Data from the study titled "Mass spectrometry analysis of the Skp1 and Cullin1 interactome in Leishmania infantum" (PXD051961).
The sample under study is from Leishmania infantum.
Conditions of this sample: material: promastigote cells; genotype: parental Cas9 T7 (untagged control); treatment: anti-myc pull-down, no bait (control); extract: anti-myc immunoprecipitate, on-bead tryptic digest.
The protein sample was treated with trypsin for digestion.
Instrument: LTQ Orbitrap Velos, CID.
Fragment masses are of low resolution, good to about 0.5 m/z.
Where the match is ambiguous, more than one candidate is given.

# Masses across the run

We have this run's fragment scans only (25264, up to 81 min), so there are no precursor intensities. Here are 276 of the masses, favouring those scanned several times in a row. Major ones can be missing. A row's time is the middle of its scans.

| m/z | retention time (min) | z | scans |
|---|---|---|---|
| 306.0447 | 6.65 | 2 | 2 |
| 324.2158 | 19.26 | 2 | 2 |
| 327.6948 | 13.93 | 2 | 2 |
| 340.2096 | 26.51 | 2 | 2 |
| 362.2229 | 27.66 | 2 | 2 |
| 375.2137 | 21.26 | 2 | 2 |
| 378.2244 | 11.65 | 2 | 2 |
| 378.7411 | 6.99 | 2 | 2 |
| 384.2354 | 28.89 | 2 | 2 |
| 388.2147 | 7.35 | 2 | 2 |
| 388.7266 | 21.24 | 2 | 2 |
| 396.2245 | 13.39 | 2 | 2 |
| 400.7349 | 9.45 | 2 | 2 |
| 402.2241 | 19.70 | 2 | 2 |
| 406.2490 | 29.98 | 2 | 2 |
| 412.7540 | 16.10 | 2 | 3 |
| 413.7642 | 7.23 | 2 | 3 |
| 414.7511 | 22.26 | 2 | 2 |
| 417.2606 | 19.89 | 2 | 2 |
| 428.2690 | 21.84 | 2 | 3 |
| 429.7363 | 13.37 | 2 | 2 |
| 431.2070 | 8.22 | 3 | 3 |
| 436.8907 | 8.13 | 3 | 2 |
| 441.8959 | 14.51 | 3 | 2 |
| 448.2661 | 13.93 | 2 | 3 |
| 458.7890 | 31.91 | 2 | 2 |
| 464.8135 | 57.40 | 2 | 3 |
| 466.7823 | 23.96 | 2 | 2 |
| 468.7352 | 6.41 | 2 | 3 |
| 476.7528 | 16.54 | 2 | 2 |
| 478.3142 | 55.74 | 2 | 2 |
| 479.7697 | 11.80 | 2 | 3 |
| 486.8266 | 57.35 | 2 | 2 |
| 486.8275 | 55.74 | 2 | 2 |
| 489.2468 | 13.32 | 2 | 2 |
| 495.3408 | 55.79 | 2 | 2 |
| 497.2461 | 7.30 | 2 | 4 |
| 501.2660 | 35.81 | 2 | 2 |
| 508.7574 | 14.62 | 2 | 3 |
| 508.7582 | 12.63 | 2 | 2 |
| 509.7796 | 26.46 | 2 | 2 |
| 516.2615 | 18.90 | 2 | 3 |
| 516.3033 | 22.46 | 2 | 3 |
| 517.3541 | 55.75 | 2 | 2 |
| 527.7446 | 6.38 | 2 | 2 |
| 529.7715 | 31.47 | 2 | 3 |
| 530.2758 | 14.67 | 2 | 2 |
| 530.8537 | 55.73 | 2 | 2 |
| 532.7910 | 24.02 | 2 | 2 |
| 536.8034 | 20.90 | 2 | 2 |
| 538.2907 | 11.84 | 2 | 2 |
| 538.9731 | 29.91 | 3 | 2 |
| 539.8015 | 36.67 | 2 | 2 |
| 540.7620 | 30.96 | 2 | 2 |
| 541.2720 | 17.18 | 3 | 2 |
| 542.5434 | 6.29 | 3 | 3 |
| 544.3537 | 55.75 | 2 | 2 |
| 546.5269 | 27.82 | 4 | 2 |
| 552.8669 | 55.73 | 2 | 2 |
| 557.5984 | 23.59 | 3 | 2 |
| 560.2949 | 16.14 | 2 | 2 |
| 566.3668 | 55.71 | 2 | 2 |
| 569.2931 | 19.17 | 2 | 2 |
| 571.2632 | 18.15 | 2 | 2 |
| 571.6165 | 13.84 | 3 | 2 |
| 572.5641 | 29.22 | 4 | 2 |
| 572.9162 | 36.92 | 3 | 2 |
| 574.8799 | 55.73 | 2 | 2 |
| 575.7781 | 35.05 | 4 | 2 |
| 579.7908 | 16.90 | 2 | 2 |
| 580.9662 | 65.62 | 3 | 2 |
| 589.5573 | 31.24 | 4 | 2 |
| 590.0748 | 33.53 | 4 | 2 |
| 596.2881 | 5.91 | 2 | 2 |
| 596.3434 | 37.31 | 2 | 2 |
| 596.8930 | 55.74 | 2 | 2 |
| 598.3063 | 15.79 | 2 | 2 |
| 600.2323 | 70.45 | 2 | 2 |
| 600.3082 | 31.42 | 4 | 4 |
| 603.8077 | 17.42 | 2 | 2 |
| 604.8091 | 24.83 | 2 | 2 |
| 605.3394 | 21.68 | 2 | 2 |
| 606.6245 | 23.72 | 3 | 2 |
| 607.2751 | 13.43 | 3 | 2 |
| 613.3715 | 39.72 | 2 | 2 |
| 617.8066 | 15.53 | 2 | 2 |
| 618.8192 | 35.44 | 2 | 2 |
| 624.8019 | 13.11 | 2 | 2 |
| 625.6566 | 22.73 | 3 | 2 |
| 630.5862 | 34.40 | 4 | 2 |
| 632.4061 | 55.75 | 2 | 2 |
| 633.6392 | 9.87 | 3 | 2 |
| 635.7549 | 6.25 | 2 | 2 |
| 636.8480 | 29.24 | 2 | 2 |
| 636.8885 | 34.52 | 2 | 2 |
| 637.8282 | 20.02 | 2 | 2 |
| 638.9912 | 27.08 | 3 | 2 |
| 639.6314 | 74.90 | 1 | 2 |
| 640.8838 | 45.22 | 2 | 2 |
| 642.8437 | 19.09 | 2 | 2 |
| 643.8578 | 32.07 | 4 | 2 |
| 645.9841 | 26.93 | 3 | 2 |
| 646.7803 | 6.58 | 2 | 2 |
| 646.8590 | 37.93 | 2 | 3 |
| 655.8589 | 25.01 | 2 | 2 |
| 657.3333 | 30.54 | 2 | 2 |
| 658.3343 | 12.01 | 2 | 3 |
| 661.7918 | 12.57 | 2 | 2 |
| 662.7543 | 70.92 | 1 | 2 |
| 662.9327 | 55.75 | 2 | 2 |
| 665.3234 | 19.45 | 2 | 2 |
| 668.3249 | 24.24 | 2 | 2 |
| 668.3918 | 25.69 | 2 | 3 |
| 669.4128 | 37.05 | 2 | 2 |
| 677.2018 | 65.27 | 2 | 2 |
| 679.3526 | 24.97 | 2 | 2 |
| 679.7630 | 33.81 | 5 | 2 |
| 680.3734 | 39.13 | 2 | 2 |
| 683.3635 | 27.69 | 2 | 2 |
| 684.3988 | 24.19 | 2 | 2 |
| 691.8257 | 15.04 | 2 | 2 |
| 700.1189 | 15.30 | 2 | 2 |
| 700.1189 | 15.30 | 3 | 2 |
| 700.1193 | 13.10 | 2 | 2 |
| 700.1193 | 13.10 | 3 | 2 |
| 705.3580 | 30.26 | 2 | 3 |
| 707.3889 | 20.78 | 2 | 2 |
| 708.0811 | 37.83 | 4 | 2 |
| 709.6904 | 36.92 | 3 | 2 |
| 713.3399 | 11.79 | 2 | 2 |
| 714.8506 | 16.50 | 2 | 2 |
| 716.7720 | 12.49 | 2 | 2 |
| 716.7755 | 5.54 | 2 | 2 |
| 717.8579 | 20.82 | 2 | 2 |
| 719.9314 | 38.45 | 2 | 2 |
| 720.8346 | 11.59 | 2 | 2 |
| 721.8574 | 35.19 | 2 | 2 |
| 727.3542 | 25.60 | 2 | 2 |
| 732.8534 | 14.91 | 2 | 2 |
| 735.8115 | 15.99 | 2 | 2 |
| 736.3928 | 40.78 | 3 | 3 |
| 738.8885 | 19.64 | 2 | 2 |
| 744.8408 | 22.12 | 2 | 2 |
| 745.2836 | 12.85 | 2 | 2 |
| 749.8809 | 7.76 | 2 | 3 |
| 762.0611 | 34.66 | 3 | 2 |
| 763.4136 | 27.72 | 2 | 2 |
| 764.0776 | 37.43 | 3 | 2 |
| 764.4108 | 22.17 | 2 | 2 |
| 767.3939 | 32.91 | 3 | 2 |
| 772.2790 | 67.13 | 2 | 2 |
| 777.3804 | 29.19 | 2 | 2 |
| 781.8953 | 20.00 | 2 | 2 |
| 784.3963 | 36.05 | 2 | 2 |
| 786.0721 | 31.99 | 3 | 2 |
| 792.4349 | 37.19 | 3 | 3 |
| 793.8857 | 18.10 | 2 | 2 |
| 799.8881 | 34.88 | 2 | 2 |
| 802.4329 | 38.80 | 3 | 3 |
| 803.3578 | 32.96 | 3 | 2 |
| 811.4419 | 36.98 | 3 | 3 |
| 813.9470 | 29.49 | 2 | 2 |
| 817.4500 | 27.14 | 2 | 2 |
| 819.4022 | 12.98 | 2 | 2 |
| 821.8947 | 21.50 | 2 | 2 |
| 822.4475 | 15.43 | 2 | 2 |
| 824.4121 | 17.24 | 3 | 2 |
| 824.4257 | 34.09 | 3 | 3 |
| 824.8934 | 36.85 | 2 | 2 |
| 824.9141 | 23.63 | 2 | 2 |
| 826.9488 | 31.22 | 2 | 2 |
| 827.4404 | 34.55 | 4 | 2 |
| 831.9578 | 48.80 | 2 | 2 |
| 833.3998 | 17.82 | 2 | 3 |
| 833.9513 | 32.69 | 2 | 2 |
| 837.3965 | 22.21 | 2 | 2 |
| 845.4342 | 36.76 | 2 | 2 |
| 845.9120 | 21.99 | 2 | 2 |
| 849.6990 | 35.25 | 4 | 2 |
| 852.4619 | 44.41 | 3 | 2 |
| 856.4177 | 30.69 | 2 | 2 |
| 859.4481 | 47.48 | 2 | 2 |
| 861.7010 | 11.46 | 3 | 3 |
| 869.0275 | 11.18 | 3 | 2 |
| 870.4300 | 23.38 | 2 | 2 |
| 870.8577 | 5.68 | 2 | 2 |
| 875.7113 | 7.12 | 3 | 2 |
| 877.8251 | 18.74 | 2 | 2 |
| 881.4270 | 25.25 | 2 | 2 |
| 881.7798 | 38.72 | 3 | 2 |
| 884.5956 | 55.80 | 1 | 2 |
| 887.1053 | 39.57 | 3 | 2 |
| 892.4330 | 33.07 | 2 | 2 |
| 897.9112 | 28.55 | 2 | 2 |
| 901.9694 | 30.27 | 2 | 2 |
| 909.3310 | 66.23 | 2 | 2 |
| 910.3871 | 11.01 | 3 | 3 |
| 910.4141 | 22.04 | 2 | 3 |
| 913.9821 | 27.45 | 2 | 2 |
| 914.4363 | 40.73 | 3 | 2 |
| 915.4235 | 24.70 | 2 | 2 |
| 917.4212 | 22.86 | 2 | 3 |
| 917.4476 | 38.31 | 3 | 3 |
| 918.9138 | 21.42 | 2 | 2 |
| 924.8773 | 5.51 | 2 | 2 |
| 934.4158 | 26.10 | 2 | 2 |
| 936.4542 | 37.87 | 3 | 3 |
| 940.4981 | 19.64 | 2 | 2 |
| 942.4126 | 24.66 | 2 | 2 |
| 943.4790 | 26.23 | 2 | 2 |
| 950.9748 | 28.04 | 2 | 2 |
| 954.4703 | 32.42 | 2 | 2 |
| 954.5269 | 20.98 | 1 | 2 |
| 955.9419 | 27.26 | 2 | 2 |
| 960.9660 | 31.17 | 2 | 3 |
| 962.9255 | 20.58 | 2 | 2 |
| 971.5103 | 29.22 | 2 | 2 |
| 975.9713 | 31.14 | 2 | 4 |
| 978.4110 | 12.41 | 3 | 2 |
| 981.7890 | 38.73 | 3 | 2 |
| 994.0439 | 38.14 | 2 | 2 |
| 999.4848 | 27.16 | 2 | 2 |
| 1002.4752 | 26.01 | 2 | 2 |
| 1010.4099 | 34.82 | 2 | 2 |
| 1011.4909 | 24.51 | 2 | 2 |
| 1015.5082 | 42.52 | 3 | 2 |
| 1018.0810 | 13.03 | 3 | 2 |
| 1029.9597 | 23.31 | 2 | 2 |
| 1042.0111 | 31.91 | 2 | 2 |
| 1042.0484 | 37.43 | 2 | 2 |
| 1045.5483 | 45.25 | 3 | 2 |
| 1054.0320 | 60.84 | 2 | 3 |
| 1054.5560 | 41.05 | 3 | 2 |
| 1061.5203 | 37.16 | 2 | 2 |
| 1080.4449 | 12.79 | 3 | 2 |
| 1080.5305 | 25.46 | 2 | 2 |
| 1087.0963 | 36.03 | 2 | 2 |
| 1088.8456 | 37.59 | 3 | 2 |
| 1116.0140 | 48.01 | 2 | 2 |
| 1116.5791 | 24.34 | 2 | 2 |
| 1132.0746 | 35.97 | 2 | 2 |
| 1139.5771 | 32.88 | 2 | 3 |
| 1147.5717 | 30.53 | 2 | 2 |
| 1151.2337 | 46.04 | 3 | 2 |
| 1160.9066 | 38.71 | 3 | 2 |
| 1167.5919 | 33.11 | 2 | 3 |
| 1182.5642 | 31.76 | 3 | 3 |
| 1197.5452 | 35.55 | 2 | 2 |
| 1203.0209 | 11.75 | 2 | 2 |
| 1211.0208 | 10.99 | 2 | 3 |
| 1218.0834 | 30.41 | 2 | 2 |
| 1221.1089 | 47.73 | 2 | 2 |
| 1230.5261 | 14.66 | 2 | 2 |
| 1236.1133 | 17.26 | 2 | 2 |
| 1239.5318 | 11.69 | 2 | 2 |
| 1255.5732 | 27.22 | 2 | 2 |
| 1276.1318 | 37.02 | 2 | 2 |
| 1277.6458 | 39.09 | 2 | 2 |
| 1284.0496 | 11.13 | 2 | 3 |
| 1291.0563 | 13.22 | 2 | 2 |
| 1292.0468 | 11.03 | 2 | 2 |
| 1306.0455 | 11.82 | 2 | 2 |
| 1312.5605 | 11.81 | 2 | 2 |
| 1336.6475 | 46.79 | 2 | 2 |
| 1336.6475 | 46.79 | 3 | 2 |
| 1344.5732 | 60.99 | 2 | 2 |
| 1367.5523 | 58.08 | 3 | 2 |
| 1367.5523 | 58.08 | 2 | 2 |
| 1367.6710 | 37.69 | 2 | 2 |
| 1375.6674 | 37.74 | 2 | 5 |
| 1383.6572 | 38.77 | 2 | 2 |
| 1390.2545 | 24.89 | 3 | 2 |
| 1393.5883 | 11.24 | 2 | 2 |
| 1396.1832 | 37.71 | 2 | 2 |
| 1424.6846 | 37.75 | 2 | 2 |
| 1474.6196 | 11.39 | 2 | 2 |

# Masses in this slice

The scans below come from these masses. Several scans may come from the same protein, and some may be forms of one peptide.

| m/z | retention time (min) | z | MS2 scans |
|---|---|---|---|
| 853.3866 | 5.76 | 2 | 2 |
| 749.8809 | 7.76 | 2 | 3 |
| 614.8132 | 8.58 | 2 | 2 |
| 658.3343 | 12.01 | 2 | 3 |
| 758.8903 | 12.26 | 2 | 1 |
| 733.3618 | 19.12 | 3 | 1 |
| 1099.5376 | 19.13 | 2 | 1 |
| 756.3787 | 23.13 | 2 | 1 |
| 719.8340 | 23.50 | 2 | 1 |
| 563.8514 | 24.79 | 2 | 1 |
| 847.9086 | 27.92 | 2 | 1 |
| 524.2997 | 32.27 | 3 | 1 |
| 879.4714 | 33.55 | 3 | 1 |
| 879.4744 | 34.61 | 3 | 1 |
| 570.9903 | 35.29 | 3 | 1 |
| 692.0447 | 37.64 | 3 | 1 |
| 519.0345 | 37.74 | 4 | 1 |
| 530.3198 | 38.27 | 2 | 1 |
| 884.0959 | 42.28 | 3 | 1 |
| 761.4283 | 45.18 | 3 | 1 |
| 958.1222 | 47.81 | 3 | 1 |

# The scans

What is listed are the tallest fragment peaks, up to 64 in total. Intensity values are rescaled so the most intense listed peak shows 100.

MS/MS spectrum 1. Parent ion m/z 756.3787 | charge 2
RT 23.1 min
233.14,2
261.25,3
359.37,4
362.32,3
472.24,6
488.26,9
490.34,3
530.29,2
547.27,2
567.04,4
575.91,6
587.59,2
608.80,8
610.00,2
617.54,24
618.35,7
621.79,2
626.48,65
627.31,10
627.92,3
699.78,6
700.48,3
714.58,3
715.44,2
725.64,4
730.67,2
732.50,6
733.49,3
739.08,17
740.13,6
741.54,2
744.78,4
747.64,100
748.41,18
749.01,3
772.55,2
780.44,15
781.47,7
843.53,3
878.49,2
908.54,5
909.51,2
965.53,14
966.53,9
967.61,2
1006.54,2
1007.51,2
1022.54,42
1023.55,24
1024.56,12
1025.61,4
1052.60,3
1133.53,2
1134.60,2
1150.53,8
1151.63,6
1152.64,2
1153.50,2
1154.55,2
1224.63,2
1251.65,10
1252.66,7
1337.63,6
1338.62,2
Possible identities:
1) LFTQGGQYEEALR	0.99
Labelled peaks: a2 at 233.14; b2 at 261.25; y3 at 359.37; b3 at 362.32; b4-H2O at 472.24; y4 at 488.26; b4 at 490.34; b5-NH3 at 530.29; b5 at 547.27; y10++ at 575.91; y11-H2O++ or y5 at 617.54; y11++ at 626.48; b7 at 732.50; b7 isotope at 733.49; precursor-H2O++ at 747.64; y6 at 780.44; y6 isotope at 781.47; b8-NH3 at 878.49; y7 at 908.54; y7 isotope at 909.51; y8 at 965.53; y8 isotope at 966.53; b9-H2O at 1006.54; y9 at 1022.54; y9 isotope at 1023.55; b9 at 1024.56; b9 isotope at 1025.61; y10-NH3 at 1133.53; y10 at 1150.53; y10 isotope at 1151.63; b10 at 1153.50; b10 isotope at 1154.55; b11 at 1224.63; y11 at 1251.65; y11 isotope at 1252.66; b12 at 1337.63; b12 isotope at 1338.62

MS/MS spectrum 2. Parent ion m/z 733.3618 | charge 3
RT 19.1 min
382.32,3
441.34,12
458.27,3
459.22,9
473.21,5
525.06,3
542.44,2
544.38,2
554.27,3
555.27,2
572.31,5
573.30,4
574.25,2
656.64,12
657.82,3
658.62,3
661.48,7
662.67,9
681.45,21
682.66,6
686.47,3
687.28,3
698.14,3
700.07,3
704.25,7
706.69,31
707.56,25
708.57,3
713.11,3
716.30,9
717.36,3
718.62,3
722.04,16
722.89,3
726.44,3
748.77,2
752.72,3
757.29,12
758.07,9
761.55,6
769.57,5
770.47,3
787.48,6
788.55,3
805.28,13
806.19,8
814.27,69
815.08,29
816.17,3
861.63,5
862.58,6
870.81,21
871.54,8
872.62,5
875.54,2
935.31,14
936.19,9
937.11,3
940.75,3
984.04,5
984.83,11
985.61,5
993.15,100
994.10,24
Possible identities:
1) TLDEINTPSGAHTSISAAEQR	0.99
Labelled peaks: b4-H2O at 441.34; b4 at 459.22; b5 at 572.31; b6 at 686.47; y14++ at 706.69; y15++ or y7-NH3 at 757.29; b7 at 787.48; b7 isotope at 788.55; y16++ at 814.27; y17++ at 870.81; y18++ at 935.31

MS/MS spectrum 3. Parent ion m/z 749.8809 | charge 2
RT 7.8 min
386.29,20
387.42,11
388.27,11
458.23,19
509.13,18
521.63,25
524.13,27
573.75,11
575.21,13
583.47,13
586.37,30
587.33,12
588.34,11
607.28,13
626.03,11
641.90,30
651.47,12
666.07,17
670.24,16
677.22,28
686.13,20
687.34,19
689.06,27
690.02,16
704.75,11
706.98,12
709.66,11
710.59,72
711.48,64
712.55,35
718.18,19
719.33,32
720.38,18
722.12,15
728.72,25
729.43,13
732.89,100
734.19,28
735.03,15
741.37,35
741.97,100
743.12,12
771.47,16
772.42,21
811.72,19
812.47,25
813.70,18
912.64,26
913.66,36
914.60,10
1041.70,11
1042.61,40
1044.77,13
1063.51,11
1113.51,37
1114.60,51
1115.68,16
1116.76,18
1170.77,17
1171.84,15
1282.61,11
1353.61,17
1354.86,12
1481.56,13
Possible identities:
1) [Acetyl]-SAQEETTPARPAAK	0.99
Labelled peaks: y4 at 386.29; b4 at 458.23; y10++ at 521.63; b6-H2O at 670.24; y7 at 710.59; precursor-H2O++ at 741.37; b7-H2O at 771.47; b7-NH3 at 772.42; y8 at 811.72; y9 at 912.64; y10 at 1041.70; b10 at 1113.51; y11 at 1170.77; y11 isotope at 1171.84

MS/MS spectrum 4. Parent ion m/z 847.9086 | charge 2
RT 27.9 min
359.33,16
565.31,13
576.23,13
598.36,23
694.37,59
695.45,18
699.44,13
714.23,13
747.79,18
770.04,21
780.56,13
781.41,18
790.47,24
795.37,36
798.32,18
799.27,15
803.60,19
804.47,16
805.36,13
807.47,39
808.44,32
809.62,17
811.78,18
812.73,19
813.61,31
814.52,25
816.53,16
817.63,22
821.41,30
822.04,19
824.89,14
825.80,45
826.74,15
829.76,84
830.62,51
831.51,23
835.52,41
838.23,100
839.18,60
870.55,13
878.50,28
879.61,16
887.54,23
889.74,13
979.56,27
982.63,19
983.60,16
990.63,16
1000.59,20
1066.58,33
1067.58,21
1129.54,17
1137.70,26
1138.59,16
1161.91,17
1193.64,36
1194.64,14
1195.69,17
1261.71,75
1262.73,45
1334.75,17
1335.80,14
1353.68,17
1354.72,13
Possible identities:
1) ALENEASTAIEQDFR with an M+1 precursor	0.99
Labelled peaks: y4 at 565.31; y5 at 694.37; y5 isotope at 695.45; y6-NH3 at 790.47; y6 at 807.47; b8 at 816.53; precursor-H2O++ at 838.23; y7 at 878.50; y7 isotope at 879.61; b9 at 887.54; y8 at 979.56; b10-H2O at 982.63; b10 at 1000.59; y9 at 1066.58; y9 isotope at 1067.58; b11 at 1129.54; y10 at 1137.70; y10 isotope at 1138.59

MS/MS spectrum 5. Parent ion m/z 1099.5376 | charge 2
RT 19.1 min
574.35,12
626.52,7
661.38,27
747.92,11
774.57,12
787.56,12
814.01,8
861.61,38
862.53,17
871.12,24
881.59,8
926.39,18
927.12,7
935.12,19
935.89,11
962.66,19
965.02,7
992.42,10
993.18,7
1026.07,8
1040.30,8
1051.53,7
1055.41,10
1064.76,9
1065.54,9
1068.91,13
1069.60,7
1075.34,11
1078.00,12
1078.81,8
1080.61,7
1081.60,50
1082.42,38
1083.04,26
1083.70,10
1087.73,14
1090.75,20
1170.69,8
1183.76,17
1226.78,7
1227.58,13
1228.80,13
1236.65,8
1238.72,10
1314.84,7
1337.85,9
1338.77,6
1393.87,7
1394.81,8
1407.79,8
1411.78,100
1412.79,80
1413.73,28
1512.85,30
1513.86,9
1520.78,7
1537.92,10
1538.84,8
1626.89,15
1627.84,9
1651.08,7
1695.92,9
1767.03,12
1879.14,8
The same neutral mass as scan 2, in a different charge state and at about the same time. The peaks in common include that scan's b7, y16++ and y18++.
Possible identities:
1) TLDEINTPSGAHTSISAAEQR	0.99
Labelled peaks: y5 at 574.35; y6 at 661.38; y7 at 774.57; b7 at 787.56; y16++ at 814.01; y8 at 861.61; y8 isotope at 862.53; y18++ at 935.12; y9 at 962.66; y20-H2O++ at 1040.30; b11-H2O at 1081.60; b11-H2O isotope at 1082.42; precursor-H2O++ at 1090.75; y11 at 1170.69; y12 at 1227.58; b12 at 1236.65; y13 at 1314.84; b13 at 1337.85; b13 isotope at 1338.77; y14-H2O at 1393.87; y14-NH3 at 1394.81; b14-NH3 at 1407.79; y14 at 1411.78; y14 isotope at 1412.79; y15 at 1512.85; y15 isotope at 1513.86; b15-NH3 at 1520.78; b15 at 1537.92; b15 isotope at 1538.84; y16 at 1626.89; y16 isotope at 1627.84; b17 at 1695.92; b18 at 1767.03

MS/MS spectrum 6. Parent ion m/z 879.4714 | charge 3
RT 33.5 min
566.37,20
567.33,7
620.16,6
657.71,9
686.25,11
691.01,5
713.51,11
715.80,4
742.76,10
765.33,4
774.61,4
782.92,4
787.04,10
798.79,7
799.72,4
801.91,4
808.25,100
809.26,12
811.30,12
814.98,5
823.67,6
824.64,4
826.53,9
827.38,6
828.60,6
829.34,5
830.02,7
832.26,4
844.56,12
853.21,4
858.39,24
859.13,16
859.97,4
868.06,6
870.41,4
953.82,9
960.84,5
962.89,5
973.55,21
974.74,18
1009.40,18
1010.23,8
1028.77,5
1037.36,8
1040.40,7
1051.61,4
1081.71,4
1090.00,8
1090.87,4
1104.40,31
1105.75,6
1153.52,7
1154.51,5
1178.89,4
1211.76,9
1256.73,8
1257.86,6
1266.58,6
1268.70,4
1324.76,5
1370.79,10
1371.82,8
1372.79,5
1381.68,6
Possible identities:
1) EEVVQQLLTLNLEDAPLWAELGR	0.40
Labelled peaks: b12++ at 691.01; b6 at 713.51; y13++ at 742.76; b7 at 826.53; b7 isotope at 827.38; y7 at 844.56; b17++ or y17-H2O++ at 953.82; y11 at 1256.73; y11 isotope at 1257.86

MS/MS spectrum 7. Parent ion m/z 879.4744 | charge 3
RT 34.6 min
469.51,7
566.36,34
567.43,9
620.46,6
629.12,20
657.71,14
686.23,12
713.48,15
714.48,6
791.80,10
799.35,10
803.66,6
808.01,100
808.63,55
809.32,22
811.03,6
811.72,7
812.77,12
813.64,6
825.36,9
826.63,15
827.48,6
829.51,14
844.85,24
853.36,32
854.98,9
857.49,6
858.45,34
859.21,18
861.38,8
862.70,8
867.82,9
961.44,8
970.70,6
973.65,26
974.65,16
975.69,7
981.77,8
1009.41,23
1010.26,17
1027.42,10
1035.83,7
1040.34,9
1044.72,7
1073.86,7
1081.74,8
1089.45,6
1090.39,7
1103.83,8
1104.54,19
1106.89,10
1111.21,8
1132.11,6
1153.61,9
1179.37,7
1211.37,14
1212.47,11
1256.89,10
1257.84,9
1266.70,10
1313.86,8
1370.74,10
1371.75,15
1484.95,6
Possible identities:
1) EEVVQQLLTLNLEDAPLWAELGR	0.35
Labelled peaks: y11++ at 629.12; b6 at 713.48; y14++ at 799.35; b7-H2O at 808.63; b7 at 826.63; b7 isotope at 827.48; y7 at 844.85; y19-H2O++ at 1081.74; b10 at 1153.61; y11 at 1256.89; y11 isotope at 1257.84

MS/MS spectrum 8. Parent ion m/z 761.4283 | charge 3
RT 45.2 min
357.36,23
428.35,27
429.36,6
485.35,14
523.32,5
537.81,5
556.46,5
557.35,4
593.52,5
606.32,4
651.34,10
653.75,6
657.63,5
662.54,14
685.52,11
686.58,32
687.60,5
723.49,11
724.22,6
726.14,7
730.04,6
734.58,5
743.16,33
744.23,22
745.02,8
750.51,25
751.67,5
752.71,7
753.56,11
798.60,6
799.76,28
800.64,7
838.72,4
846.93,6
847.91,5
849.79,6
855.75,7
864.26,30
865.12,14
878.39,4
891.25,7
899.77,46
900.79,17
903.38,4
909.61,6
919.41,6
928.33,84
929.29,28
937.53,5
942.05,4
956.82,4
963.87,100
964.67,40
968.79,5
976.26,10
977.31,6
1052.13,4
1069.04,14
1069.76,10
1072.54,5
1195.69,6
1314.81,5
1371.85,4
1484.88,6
Possible identities:
1) VPLTAVQEAYLEGLLEAGAPLK	0.99
Labelled peaks: y3 at 357.36; y4 at 428.35; y4 isotope at 429.36; y5 at 485.35; y6 at 556.46; b11++ at 593.52; y7 at 685.52; b13++ at 686.58; b14++ at 743.16; y8 at 798.60; b15++ at 799.76; b8 at 838.72; b16++ at 864.26; b17++ at 899.77; b9 at 909.61; b18++ at 928.33; b19++ at 963.87; y10 at 968.79; b21++ at 1069.04; b10 at 1072.54; b12 at 1314.81; b13 at 1371.85; b14 at 1484.88

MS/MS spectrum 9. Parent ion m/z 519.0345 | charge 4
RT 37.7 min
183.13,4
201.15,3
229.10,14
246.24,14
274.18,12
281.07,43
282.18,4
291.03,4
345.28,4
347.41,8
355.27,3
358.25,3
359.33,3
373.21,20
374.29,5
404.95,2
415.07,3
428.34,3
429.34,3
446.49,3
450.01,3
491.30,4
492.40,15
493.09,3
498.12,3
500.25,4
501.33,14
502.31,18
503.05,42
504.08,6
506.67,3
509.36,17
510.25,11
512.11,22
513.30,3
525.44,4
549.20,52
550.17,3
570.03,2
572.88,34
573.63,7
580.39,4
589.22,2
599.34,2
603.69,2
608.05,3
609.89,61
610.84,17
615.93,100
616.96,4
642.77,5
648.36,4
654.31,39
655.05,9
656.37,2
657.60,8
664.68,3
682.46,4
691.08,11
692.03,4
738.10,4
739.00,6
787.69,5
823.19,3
Possible identities:
1) LDEAAVFLHGLVDIAPQHK	0.99
Labelled peaks: a2 at 201.15; b2 at 229.10; y6++ at 347.41; b3 at 358.25; y13+++ or y4-NH3 at 492.40; b5 at 500.25; y4 at 509.36; y15+++ at 549.20; y16+++ at 572.88; y5 at 580.39; b6 at 599.34; y17+++ at 615.93; y18+++ at 654.31; b13++ at 691.08; y13++ at 738.10

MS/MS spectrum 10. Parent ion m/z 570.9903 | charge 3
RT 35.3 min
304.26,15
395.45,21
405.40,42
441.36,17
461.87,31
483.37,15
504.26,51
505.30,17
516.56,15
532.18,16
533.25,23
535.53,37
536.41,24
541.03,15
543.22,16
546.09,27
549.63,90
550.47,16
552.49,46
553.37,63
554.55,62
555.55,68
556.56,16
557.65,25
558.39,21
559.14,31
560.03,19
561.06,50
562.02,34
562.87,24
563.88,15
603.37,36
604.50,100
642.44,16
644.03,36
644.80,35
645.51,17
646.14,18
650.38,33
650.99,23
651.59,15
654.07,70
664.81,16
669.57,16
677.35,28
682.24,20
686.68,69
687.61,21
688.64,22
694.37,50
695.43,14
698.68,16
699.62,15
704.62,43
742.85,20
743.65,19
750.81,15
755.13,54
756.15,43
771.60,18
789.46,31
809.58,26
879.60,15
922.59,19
Possible identities:
1) VAAAGATPAVLWVVTER	0.90
Labelled peaks: y2 at 304.26; y6++ at 395.45; b10++ or y3 at 405.40; b6 at 441.36; b11++ at 461.87; y4 at 504.26; y4 isotope at 505.30; y5 at 603.37; b13++ at 604.50; b14++ at 654.07; b15++ at 704.62; y6 at 789.46; b10 at 809.58; b11 at 922.59

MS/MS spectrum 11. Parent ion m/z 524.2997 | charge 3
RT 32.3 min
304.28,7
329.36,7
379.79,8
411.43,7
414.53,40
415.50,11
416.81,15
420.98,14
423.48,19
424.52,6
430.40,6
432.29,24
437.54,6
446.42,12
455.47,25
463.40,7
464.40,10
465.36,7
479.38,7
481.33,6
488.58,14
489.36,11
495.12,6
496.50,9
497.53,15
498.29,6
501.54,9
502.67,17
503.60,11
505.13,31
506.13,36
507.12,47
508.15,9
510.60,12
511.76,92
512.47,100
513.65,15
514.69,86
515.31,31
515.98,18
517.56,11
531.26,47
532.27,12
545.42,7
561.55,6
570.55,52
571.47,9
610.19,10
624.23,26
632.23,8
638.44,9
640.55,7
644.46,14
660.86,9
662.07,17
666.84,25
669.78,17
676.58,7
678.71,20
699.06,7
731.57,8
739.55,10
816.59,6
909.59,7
Possible identities:
1) SQLTPLVTSLVQER	0.99
Labelled peaks: y2 at 304.28; b3 at 329.36; y7++ at 416.81; b8++ at 420.98; b4 at 430.40; y3 at 432.29; b9-H2O++ at 455.47; b9++ at 464.40; b10-H2O++ at 511.76; y4 at 531.26; y4 isotope at 532.27; b11-H2O++ at 561.55; b11++ at 570.55; b6 at 640.55; y5 at 644.46; y12++ at 678.71; b13++ at 699.06; y6 at 731.57; b7 at 739.55; b9-H2O at 909.59

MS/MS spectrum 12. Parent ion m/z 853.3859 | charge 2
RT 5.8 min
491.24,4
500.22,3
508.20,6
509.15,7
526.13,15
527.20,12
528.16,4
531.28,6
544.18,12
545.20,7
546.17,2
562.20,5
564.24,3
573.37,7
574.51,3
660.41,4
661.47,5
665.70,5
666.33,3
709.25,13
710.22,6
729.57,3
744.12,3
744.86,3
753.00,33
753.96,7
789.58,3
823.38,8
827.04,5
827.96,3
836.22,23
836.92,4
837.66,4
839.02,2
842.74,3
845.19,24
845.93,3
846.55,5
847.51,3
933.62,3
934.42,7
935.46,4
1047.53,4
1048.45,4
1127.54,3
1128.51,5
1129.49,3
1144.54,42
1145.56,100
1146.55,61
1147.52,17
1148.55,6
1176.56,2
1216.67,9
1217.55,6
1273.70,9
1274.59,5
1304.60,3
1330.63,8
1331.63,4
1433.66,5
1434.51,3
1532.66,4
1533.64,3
Possible identities:
1) TTSSGGAPNSGEEQEVR	0.99
Labelled peaks: b6 at 491.24; y4 at 531.28; b7-H2O at 544.18; b7 at 562.20; y5 at 660.41; y14++ at 709.25; precursor-NH3++ at 845.19; y7 at 846.55; y7 isotope at 847.51; y9 at 1047.53; y10-NH3 at 1127.54; y10 at 1144.54

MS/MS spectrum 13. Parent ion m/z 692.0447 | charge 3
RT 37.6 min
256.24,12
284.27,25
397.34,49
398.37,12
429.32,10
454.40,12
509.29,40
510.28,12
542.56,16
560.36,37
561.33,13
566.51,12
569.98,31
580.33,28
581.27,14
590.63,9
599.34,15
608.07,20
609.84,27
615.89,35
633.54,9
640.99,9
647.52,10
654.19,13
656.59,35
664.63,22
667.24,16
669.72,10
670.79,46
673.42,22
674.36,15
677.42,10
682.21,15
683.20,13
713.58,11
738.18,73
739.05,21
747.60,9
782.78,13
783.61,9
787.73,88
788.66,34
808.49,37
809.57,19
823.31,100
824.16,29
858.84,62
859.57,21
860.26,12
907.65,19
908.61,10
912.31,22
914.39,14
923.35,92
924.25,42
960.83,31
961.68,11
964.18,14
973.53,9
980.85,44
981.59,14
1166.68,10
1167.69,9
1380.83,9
Possible identities:
1) LDEAAVFLHGLVDIAPQHK with an M+1 precursor	0.99
Labelled peaks: y2 at 284.27; b4 at 429.32; y8++ at 454.40; y4 at 509.29; y4 isotope at 510.28; y5 at 580.33; y5 isotope at 581.27; b6 at 599.34; y11++ at 608.07; y17+++ at 615.89; b12++ at 633.54; y18+++ at 654.19; y12++ at 664.63; y13++ at 738.18; b14++ at 747.60; y14++ at 787.73; y7 at 808.49; y7 isotope at 809.57; y15++ at 823.31; y16++ at 858.84; b8 at 859.57; y8 at 907.65; y8 isotope at 908.61; y17++ at 923.35; b18++ at 964.18; y18++ at 980.85; b11 at 1166.68; b11 isotope at 1167.69; b13 at 1380.83

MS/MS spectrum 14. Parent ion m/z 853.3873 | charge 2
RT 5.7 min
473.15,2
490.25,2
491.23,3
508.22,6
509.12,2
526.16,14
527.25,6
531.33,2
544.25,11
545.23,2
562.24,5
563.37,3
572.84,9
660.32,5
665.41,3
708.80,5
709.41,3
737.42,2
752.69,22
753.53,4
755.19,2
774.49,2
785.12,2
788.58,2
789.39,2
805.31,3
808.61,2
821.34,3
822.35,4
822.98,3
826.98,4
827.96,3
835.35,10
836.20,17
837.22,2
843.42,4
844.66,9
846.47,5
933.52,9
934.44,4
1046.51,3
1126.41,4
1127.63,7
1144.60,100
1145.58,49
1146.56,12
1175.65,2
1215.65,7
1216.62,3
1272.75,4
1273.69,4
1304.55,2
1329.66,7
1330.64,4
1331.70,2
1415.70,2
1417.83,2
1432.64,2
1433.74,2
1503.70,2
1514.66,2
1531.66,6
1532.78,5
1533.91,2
The same precursor as scan 12 and at about the same time. Shared peaks include that scan's b6, b7, y4, y5, y7 and y10.
Possible identities:
1) TTSSGGAPNSGEEQEVR	0.99
Labelled peaks: b6 at 491.23; y4 at 531.33; b7-H2O at 544.25; b7-H2O isotope at 545.23; b7 at 562.24; y10++ at 572.84; y5 at 660.32; y13++ at 665.41; y15++ at 752.69; y6 at 789.39; b10-NH3 at 843.42; precursor-H2O++ at 844.66; y7 at 846.47; y8 at 933.52; y8 isotope at 934.44; b12 at 1046.51; y10-NH3 at 1127.63; y10 at 1144.60; y10 isotope at 1145.58; y11 at 1215.65; y11 isotope at 1216.62; y12 at 1272.75; y13 at 1329.66; y13 isotope at 1330.64; b15 at 1432.64; b15 isotope at 1433.74; b16-NH3 at 1514.66; b16 at 1531.66; b16 isotope at 1532.78

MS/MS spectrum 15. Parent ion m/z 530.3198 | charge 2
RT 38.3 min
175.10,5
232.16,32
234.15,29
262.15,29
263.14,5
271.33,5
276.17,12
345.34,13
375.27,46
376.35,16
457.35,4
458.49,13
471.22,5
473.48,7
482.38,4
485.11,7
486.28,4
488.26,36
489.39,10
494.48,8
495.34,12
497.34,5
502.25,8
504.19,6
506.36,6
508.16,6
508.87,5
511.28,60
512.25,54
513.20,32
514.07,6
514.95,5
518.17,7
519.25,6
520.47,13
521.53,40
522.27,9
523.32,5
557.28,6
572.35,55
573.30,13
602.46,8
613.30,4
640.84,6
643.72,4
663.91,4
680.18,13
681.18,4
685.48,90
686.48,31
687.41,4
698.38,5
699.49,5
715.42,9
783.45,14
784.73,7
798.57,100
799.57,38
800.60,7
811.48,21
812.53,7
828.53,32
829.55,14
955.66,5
Possible identities:
1) NFLINLLGR	0.99
Labelled peaks: y1 at 175.10; y2 at 232.16; a2 at 234.15; b2 at 262.15; y3 at 345.34; b3 at 375.27; b3 isotope at 376.35; y4 at 458.49; b4-NH3 at 471.22; y8++ at 473.48; b4 at 488.26; b4 isotope at 489.39; precursor-H2O++ at 521.53; y5 at 572.35; y5 isotope at 573.30; b5 at 602.46; y6 at 685.48; y6 isotope at 686.48; b6-NH3 at 698.38; b6 at 715.42; y7 at 798.57; y7 isotope at 799.57; b7-NH3 at 811.48; b7-NH3 isotope at 812.53; b7 at 828.53; b7 isotope at 829.55

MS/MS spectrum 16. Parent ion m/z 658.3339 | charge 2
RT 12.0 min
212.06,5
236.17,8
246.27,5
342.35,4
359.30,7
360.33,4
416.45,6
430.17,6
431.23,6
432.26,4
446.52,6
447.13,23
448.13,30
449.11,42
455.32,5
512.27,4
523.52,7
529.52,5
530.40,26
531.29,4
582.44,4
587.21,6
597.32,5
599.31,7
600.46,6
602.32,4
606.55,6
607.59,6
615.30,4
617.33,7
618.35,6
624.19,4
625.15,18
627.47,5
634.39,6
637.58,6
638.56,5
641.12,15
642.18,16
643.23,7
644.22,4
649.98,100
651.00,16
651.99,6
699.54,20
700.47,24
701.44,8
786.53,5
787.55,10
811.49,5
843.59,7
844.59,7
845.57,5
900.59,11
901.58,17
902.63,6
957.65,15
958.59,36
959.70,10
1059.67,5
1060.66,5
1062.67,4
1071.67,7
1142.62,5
Possible identities:
1) SGLTGGGSPQEVAR	0.99
Labelled peaks: y2 at 246.27; b4 at 359.30; b5 at 416.45; b6-H2O at 455.32; b7 at 530.40; b7 isotope at 531.29; y5 at 602.32; b8 at 617.33; y6 at 699.54; y7 at 786.53; y8 at 843.59; y9 at 900.59; y10 at 957.65

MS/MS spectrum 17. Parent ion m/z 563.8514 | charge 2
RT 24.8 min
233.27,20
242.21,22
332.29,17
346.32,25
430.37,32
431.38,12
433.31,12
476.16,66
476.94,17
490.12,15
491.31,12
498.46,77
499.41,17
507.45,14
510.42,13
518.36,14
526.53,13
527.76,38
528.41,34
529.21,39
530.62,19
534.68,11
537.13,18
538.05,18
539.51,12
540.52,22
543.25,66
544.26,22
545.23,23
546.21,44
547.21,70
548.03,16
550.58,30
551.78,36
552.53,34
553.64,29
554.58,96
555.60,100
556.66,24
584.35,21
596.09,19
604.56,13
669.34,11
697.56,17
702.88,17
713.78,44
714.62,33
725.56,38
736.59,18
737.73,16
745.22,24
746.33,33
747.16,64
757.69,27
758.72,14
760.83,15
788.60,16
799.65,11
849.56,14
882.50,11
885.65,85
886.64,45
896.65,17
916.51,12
Possible identities:
1) LQQTLLGVVR	0.95
Labelled peaks: b2 at 242.21; y4 at 430.37; y4 isotope at 431.38; y9++ at 507.45; y5 at 543.25; y5 isotope at 544.26; precursor-H2O++ at 554.58; b5 at 584.35; b6 at 697.56; b7-H2O at 736.59; y7 at 757.69; y7 isotope at 758.72; y8 at 885.65; y8 isotope at 886.64

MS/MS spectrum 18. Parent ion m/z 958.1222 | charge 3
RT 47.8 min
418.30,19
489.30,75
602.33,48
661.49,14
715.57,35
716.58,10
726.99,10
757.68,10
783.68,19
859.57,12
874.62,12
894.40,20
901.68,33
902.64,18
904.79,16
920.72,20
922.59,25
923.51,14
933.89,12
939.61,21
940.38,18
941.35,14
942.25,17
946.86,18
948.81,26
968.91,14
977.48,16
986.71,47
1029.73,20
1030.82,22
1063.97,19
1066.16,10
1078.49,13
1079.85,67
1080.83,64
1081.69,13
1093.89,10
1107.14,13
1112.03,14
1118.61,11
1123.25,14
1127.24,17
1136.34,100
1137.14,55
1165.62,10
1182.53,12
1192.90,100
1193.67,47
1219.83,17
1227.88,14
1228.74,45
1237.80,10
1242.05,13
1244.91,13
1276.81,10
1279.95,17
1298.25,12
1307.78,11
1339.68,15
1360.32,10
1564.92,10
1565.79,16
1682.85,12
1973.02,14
Possible identities:
1) EAIAC[Carbamidomethyl]DPYC[Carbamidomethyl]TSALLDYGAWLLAQDR	0.90
Labelled peaks: y3 at 418.30; y4 at 489.30; y5 at 602.33; b12-H2O++ at 661.49; y6 at 715.57; y6 isotope at 716.58; b13++ at 726.99; b7 at 757.68; b14++ at 783.68; y7 at 901.68; y7 isotope at 902.64; b8 at 920.72; b16++ at 922.59; b17-H2O++ at 942.25; b18++ at 986.71; y9 at 1029.73; b19++ at 1079.85; y19++ at 1107.14; b20-H2O++ at 1127.24; b20++ at 1136.34; y10 or b21++ at 1192.90; y21++ at 1244.91; y11 at 1307.78; b12 at 1339.68; b14 at 1565.79

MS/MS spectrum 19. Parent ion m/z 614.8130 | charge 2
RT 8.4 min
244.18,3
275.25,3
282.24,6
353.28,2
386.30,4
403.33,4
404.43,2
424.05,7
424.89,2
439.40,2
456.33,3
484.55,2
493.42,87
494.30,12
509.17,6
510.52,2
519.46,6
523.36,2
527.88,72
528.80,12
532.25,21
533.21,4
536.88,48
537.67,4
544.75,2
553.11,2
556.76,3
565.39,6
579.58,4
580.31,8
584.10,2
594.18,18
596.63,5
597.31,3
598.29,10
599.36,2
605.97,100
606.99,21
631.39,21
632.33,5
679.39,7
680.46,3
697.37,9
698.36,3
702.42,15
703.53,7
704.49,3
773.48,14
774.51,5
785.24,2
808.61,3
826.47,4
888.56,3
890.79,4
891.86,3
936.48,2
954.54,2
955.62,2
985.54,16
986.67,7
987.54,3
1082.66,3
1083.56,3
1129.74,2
Possible identities:
1) VGSPDAAVEQQK	0.99
Labelled peaks: b3 at 244.18; y2 at 275.25; y3-NH3 at 386.30; y3 at 403.33; b5 at 456.33; y9++ at 493.42; y10-H2O++ at 527.88; y4 at 532.25; y4 isotope at 533.21; y10++ at 536.88; y11++ at 565.39; b7-H2O at 580.31; b7 at 598.29; b7 isotope at 599.36; precursor-H2O++ at 605.97; y5 at 631.39; y5 isotope at 632.33; b8-H2O at 679.39; b8-H2O isotope at 680.46; b8 at 697.37; b8 isotope at 698.36; y6 at 702.42; y6 isotope at 703.53; y7 at 773.48; y7 isotope at 774.51; b9 at 826.47; y8 at 888.56; b10-H2O at 936.48; b10 at 954.54; y9 at 985.54; y9 isotope at 986.67; b11 at 1082.66

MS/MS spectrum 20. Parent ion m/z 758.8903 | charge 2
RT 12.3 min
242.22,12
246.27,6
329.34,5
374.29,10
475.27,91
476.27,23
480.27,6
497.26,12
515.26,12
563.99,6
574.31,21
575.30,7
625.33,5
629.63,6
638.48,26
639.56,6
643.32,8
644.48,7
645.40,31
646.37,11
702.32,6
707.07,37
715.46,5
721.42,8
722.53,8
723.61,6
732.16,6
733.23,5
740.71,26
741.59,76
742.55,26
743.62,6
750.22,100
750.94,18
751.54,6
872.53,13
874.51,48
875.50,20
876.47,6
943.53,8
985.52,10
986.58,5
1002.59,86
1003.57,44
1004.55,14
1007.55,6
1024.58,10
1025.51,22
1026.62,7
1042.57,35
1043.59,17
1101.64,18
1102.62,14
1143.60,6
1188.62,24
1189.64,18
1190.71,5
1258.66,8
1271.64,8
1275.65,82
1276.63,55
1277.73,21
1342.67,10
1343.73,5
Possible identities:
1) LQSSVQNDAVTQAR	0.99
Labelled peaks: b2 at 242.22; y2 at 246.27; b3 at 329.34; y3 at 374.29; y4 at 475.27; y4 isotope at 476.27; b5-H2O at 497.26; b5 at 515.26; y5 at 574.31; y5 isotope at 575.30; b6-H2O at 625.33; y12++ at 638.48; b6 at 643.32; y6 at 645.40; y6 isotope at 646.37; y13++ at 702.32; precursor-H2O++ at 750.22; b8 at 872.53; y8 at 874.51; y8 isotope at 875.50; b9 at 943.53; y9-NH3 at 985.52; y9-NH3 isotope at 986.58; y9 at 1002.59; y9 isotope at 1003.57; b10-H2O at 1024.58; b10-NH3 at 1025.51; b10-NH3 isotope at 1026.62; b10 at 1042.57; b10 isotope at 1043.59; y10 at 1101.64; y10 isotope at 1102.62; b11 at 1143.60; y11 at 1188.62; y11 isotope at 1189.64; y12-NH3 at 1258.66; b12 at 1271.64; y12 at 1275.65; y12 isotope at 1276.63; b13 at 1342.67; b13 isotope at 1343.73

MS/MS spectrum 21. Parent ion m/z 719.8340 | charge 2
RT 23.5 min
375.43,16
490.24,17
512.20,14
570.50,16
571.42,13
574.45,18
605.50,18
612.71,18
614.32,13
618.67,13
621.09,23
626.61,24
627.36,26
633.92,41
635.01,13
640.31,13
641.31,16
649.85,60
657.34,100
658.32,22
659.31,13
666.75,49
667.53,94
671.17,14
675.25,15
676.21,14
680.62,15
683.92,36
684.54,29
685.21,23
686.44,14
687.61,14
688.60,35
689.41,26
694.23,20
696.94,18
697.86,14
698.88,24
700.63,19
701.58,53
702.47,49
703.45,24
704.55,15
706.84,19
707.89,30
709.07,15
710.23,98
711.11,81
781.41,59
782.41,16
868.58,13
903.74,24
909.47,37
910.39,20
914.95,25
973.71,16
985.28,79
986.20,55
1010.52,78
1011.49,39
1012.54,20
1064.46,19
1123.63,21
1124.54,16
Possible identities:
1) VSEITQC[Carbamidomethyl]MDSLR	0.90
Labelled peaks: y3 at 375.43; y4 at 490.24; b5-H2O at 512.20; b6-H2O at 640.31; b6-NH3 at 641.31; y6 at 781.41; y6 isotope at 782.41; y7 at 909.47; y7 isotope at 910.39; y8 at 1010.52; y8 isotope at 1011.49; b9 at 1064.46; y9 at 1123.63; y9 isotope at 1124.54

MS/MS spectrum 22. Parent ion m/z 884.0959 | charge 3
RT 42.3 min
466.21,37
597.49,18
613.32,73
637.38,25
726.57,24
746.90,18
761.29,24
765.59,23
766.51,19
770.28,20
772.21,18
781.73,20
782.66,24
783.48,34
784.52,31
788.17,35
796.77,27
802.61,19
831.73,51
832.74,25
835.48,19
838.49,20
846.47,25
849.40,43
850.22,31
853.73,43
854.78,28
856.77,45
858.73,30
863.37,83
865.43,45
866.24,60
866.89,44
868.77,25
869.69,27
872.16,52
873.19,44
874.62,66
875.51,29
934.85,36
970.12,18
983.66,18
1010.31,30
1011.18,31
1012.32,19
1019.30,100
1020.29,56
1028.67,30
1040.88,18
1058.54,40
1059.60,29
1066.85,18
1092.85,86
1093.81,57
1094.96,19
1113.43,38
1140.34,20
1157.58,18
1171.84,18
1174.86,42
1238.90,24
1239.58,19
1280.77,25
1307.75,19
Possible identities:
1) LASHVAGDNWAALWVDC[Carbamidomethyl]GLFYQR with an M+1 precursor	0.80
2) LASHVAGDN[Deamidated]WAALWVDC[Carbamidomethyl]GLFYQR	0.10
Either deamidation, or the instrument picked a heavier isotope.
Labelled peaks (top candidate): y3 at 466.21; b12++ at 597.49; y4 at 613.32; b14++ at 746.90; y6 at 783.48; b9 at 865.43; b19++ at 1019.30; y8 at 1058.54; y8 isotope at 1059.60; b20++ at 1092.85; y9 at 1157.58

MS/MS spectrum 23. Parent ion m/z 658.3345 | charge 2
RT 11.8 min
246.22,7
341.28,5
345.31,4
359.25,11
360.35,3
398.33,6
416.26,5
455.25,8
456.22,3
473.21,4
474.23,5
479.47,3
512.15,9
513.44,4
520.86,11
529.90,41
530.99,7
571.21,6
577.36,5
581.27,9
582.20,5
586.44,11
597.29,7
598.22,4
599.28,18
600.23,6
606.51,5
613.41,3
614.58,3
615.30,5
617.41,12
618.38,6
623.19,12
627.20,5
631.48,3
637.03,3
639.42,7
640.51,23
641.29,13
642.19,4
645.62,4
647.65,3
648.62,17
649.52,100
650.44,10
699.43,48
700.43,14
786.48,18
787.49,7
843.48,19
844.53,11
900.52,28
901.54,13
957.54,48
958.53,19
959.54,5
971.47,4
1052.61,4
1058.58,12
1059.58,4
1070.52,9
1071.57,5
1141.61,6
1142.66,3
The same precursor as scan 16 and at about the same time. Recurring here: scan 16's b5, b8, y2, y6, y7, y8, y9 and y10.
Possible identities:
1) SGLTGGGSPQEVAR	0.99
Labelled peaks: y2 at 246.22; b4-H2O at 341.28; y3 at 345.31; b4 at 359.25; b4 isotope at 360.35; b5-H2O at 398.33; b5 at 416.26; b6-H2O at 455.25; b6 at 473.21; y4 at 474.23; y10++ at 479.47; y11-H2O++ at 520.86; y11++ at 529.90; y12++ at 586.44; b8-H2O at 599.28; b8-H2O isotope at 600.23; b8 at 617.41; b8 isotope at 618.38; precursor-H2O++ at 649.52; y6 at 699.43; y6 isotope at 700.43; y7 at 786.48; y7 isotope at 787.49; y8 at 843.48; y8 isotope at 844.53; y9 at 900.52; y9 isotope at 901.54; y10 at 957.54; y10 isotope at 958.53; b11 at 971.47; b12-H2O at 1052.61; y11 at 1058.58; y11 isotope at 1059.58; b12 at 1070.52; b12 isotope at 1071.57; b13 at 1141.61; b13 isotope at 1142.66

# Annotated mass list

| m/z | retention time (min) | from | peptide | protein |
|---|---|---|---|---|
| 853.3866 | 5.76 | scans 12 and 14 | TTSSGGAPNSGEEQEVR | Tetratricopeptide_repeat_-_putative (A0A6L0XCD5) |
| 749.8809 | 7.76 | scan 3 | [Acetyl]-SAQEETTPARPAAK | Nuclear_segregation_protein_-_putative (A0A6L0XL78) |
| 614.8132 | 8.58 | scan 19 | VGSPDAAVEQQK | Tetratricopeptide_repeat_-_putative (A0A6L0XCD5) |
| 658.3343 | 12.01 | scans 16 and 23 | SGLTGGGSPQEVAR | Tetratricopeptide_repeat_-_putative (A0A6L0XCD5) |
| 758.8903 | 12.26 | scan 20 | LQSSVQNDAVTQAR | Nuclear_segregation_protein_-_putative (A0A6L0XL78) |
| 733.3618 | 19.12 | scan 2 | TLDEINTPSGAHTSISAAEQR | Tetratricopeptide_repeat_-_putative (A0A6L0XCD5) |
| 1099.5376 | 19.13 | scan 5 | TLDEINTPSGAHTSISAAEQR | Tetratricopeptide_repeat_-_putative (A0A6L0XCD5) |
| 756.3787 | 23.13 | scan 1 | LFTQGGQYEEALR | Tetratricopeptide_repeat_-_putative (A0A6L0XCD5) |
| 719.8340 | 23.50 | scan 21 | VSEITQC[Carbamidomethyl]MDSLR | Nuclear_segregation_protein_-_putative (A0A6L0XL78) |
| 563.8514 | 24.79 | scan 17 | LQQTLLGVVR | Tetratricopeptide_repeat_-_putative (A0A6L0XCD5) |
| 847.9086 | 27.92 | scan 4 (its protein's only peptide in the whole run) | ALENEASTAIEQDFR with an M+1 precursor | Uncharacterized protein (A4HX20) (rests on one peptide) |
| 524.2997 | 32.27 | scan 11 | SQLTPLVTSLVQER | Tetratricopeptide_repeat_-_putative (A0A6L0XCD5) |
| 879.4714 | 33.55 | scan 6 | EEVVQQLLTLNLEDAPLWAELGR (only a guess) | Tetratricopeptide_repeat_-_putative (A0A6L0XCD5), if the peptide is right |
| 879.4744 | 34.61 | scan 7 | EEVVQQLLTLNLEDAPLWAELGR (only a guess) | Tetratricopeptide_repeat_-_putative (A0A6L0XCD5), if the peptide is right |
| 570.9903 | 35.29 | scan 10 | VAAAGATPAVLWVVTER | Tetratricopeptide_repeat_-_putative (A0A6L0XCD5) |
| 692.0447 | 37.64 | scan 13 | LDEAAVFLHGLVDIAPQHK with an M+1 precursor | Tetratricopeptide_repeat_-_putative (A0A6L0XCD5) |
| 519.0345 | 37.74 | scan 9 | LDEAAVFLHGLVDIAPQHK | Tetratricopeptide_repeat_-_putative (A0A6L0XCD5) |
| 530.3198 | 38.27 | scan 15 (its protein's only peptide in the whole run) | NFLINLLGR | Pretranslocation_protein_-_alpha_subunit_-_putative (A0A6L0WUD3) (rests on one peptide) |
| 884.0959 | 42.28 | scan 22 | LASHVAGDNWAALWVDC[Carbamidomethyl]GLFYQR with an M+1 precursor (uncertain) | Tetratricopeptide_repeat_-_putative (A0A6L0XCD5) |
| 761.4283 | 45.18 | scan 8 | VPLTAVQEAYLEGLLEAGAPLK | Tetratricopeptide_repeat_-_putative (A0A6L0XCD5) |
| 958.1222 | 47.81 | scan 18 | EAIAC[Carbamidomethyl]DPYC[Carbamidomethyl]TSALLDYGAWLLAQDR | Tetratricopeptide_repeat_-_putative (A0A6L0XCD5) |

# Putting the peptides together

- Scans 1, 2, 5, 8, 9, 10, 11, 12, 13, 14, 16, 17, 18, 19, 22 and 23: 12 peptides of Tetratricopeptide_repeat_-_putative (LINF_210010900, A0A6L0XCD5). These scans cover residues 207-223, 298-319, 476-485, 529-542, 545-558, 593-609, 632-654, 667-710, 729-740 and 838-871 of its 1154 residues. Scans 6 and 7 may belong here too.
- Scans 3, 20 and 21: 3 peptides of Nuclear_segregation_protein_-_putative (LINF_320005100, A0A6L0XL78). These scans cover residues 2-15, 55-68 and 241-252 of its 494 residues.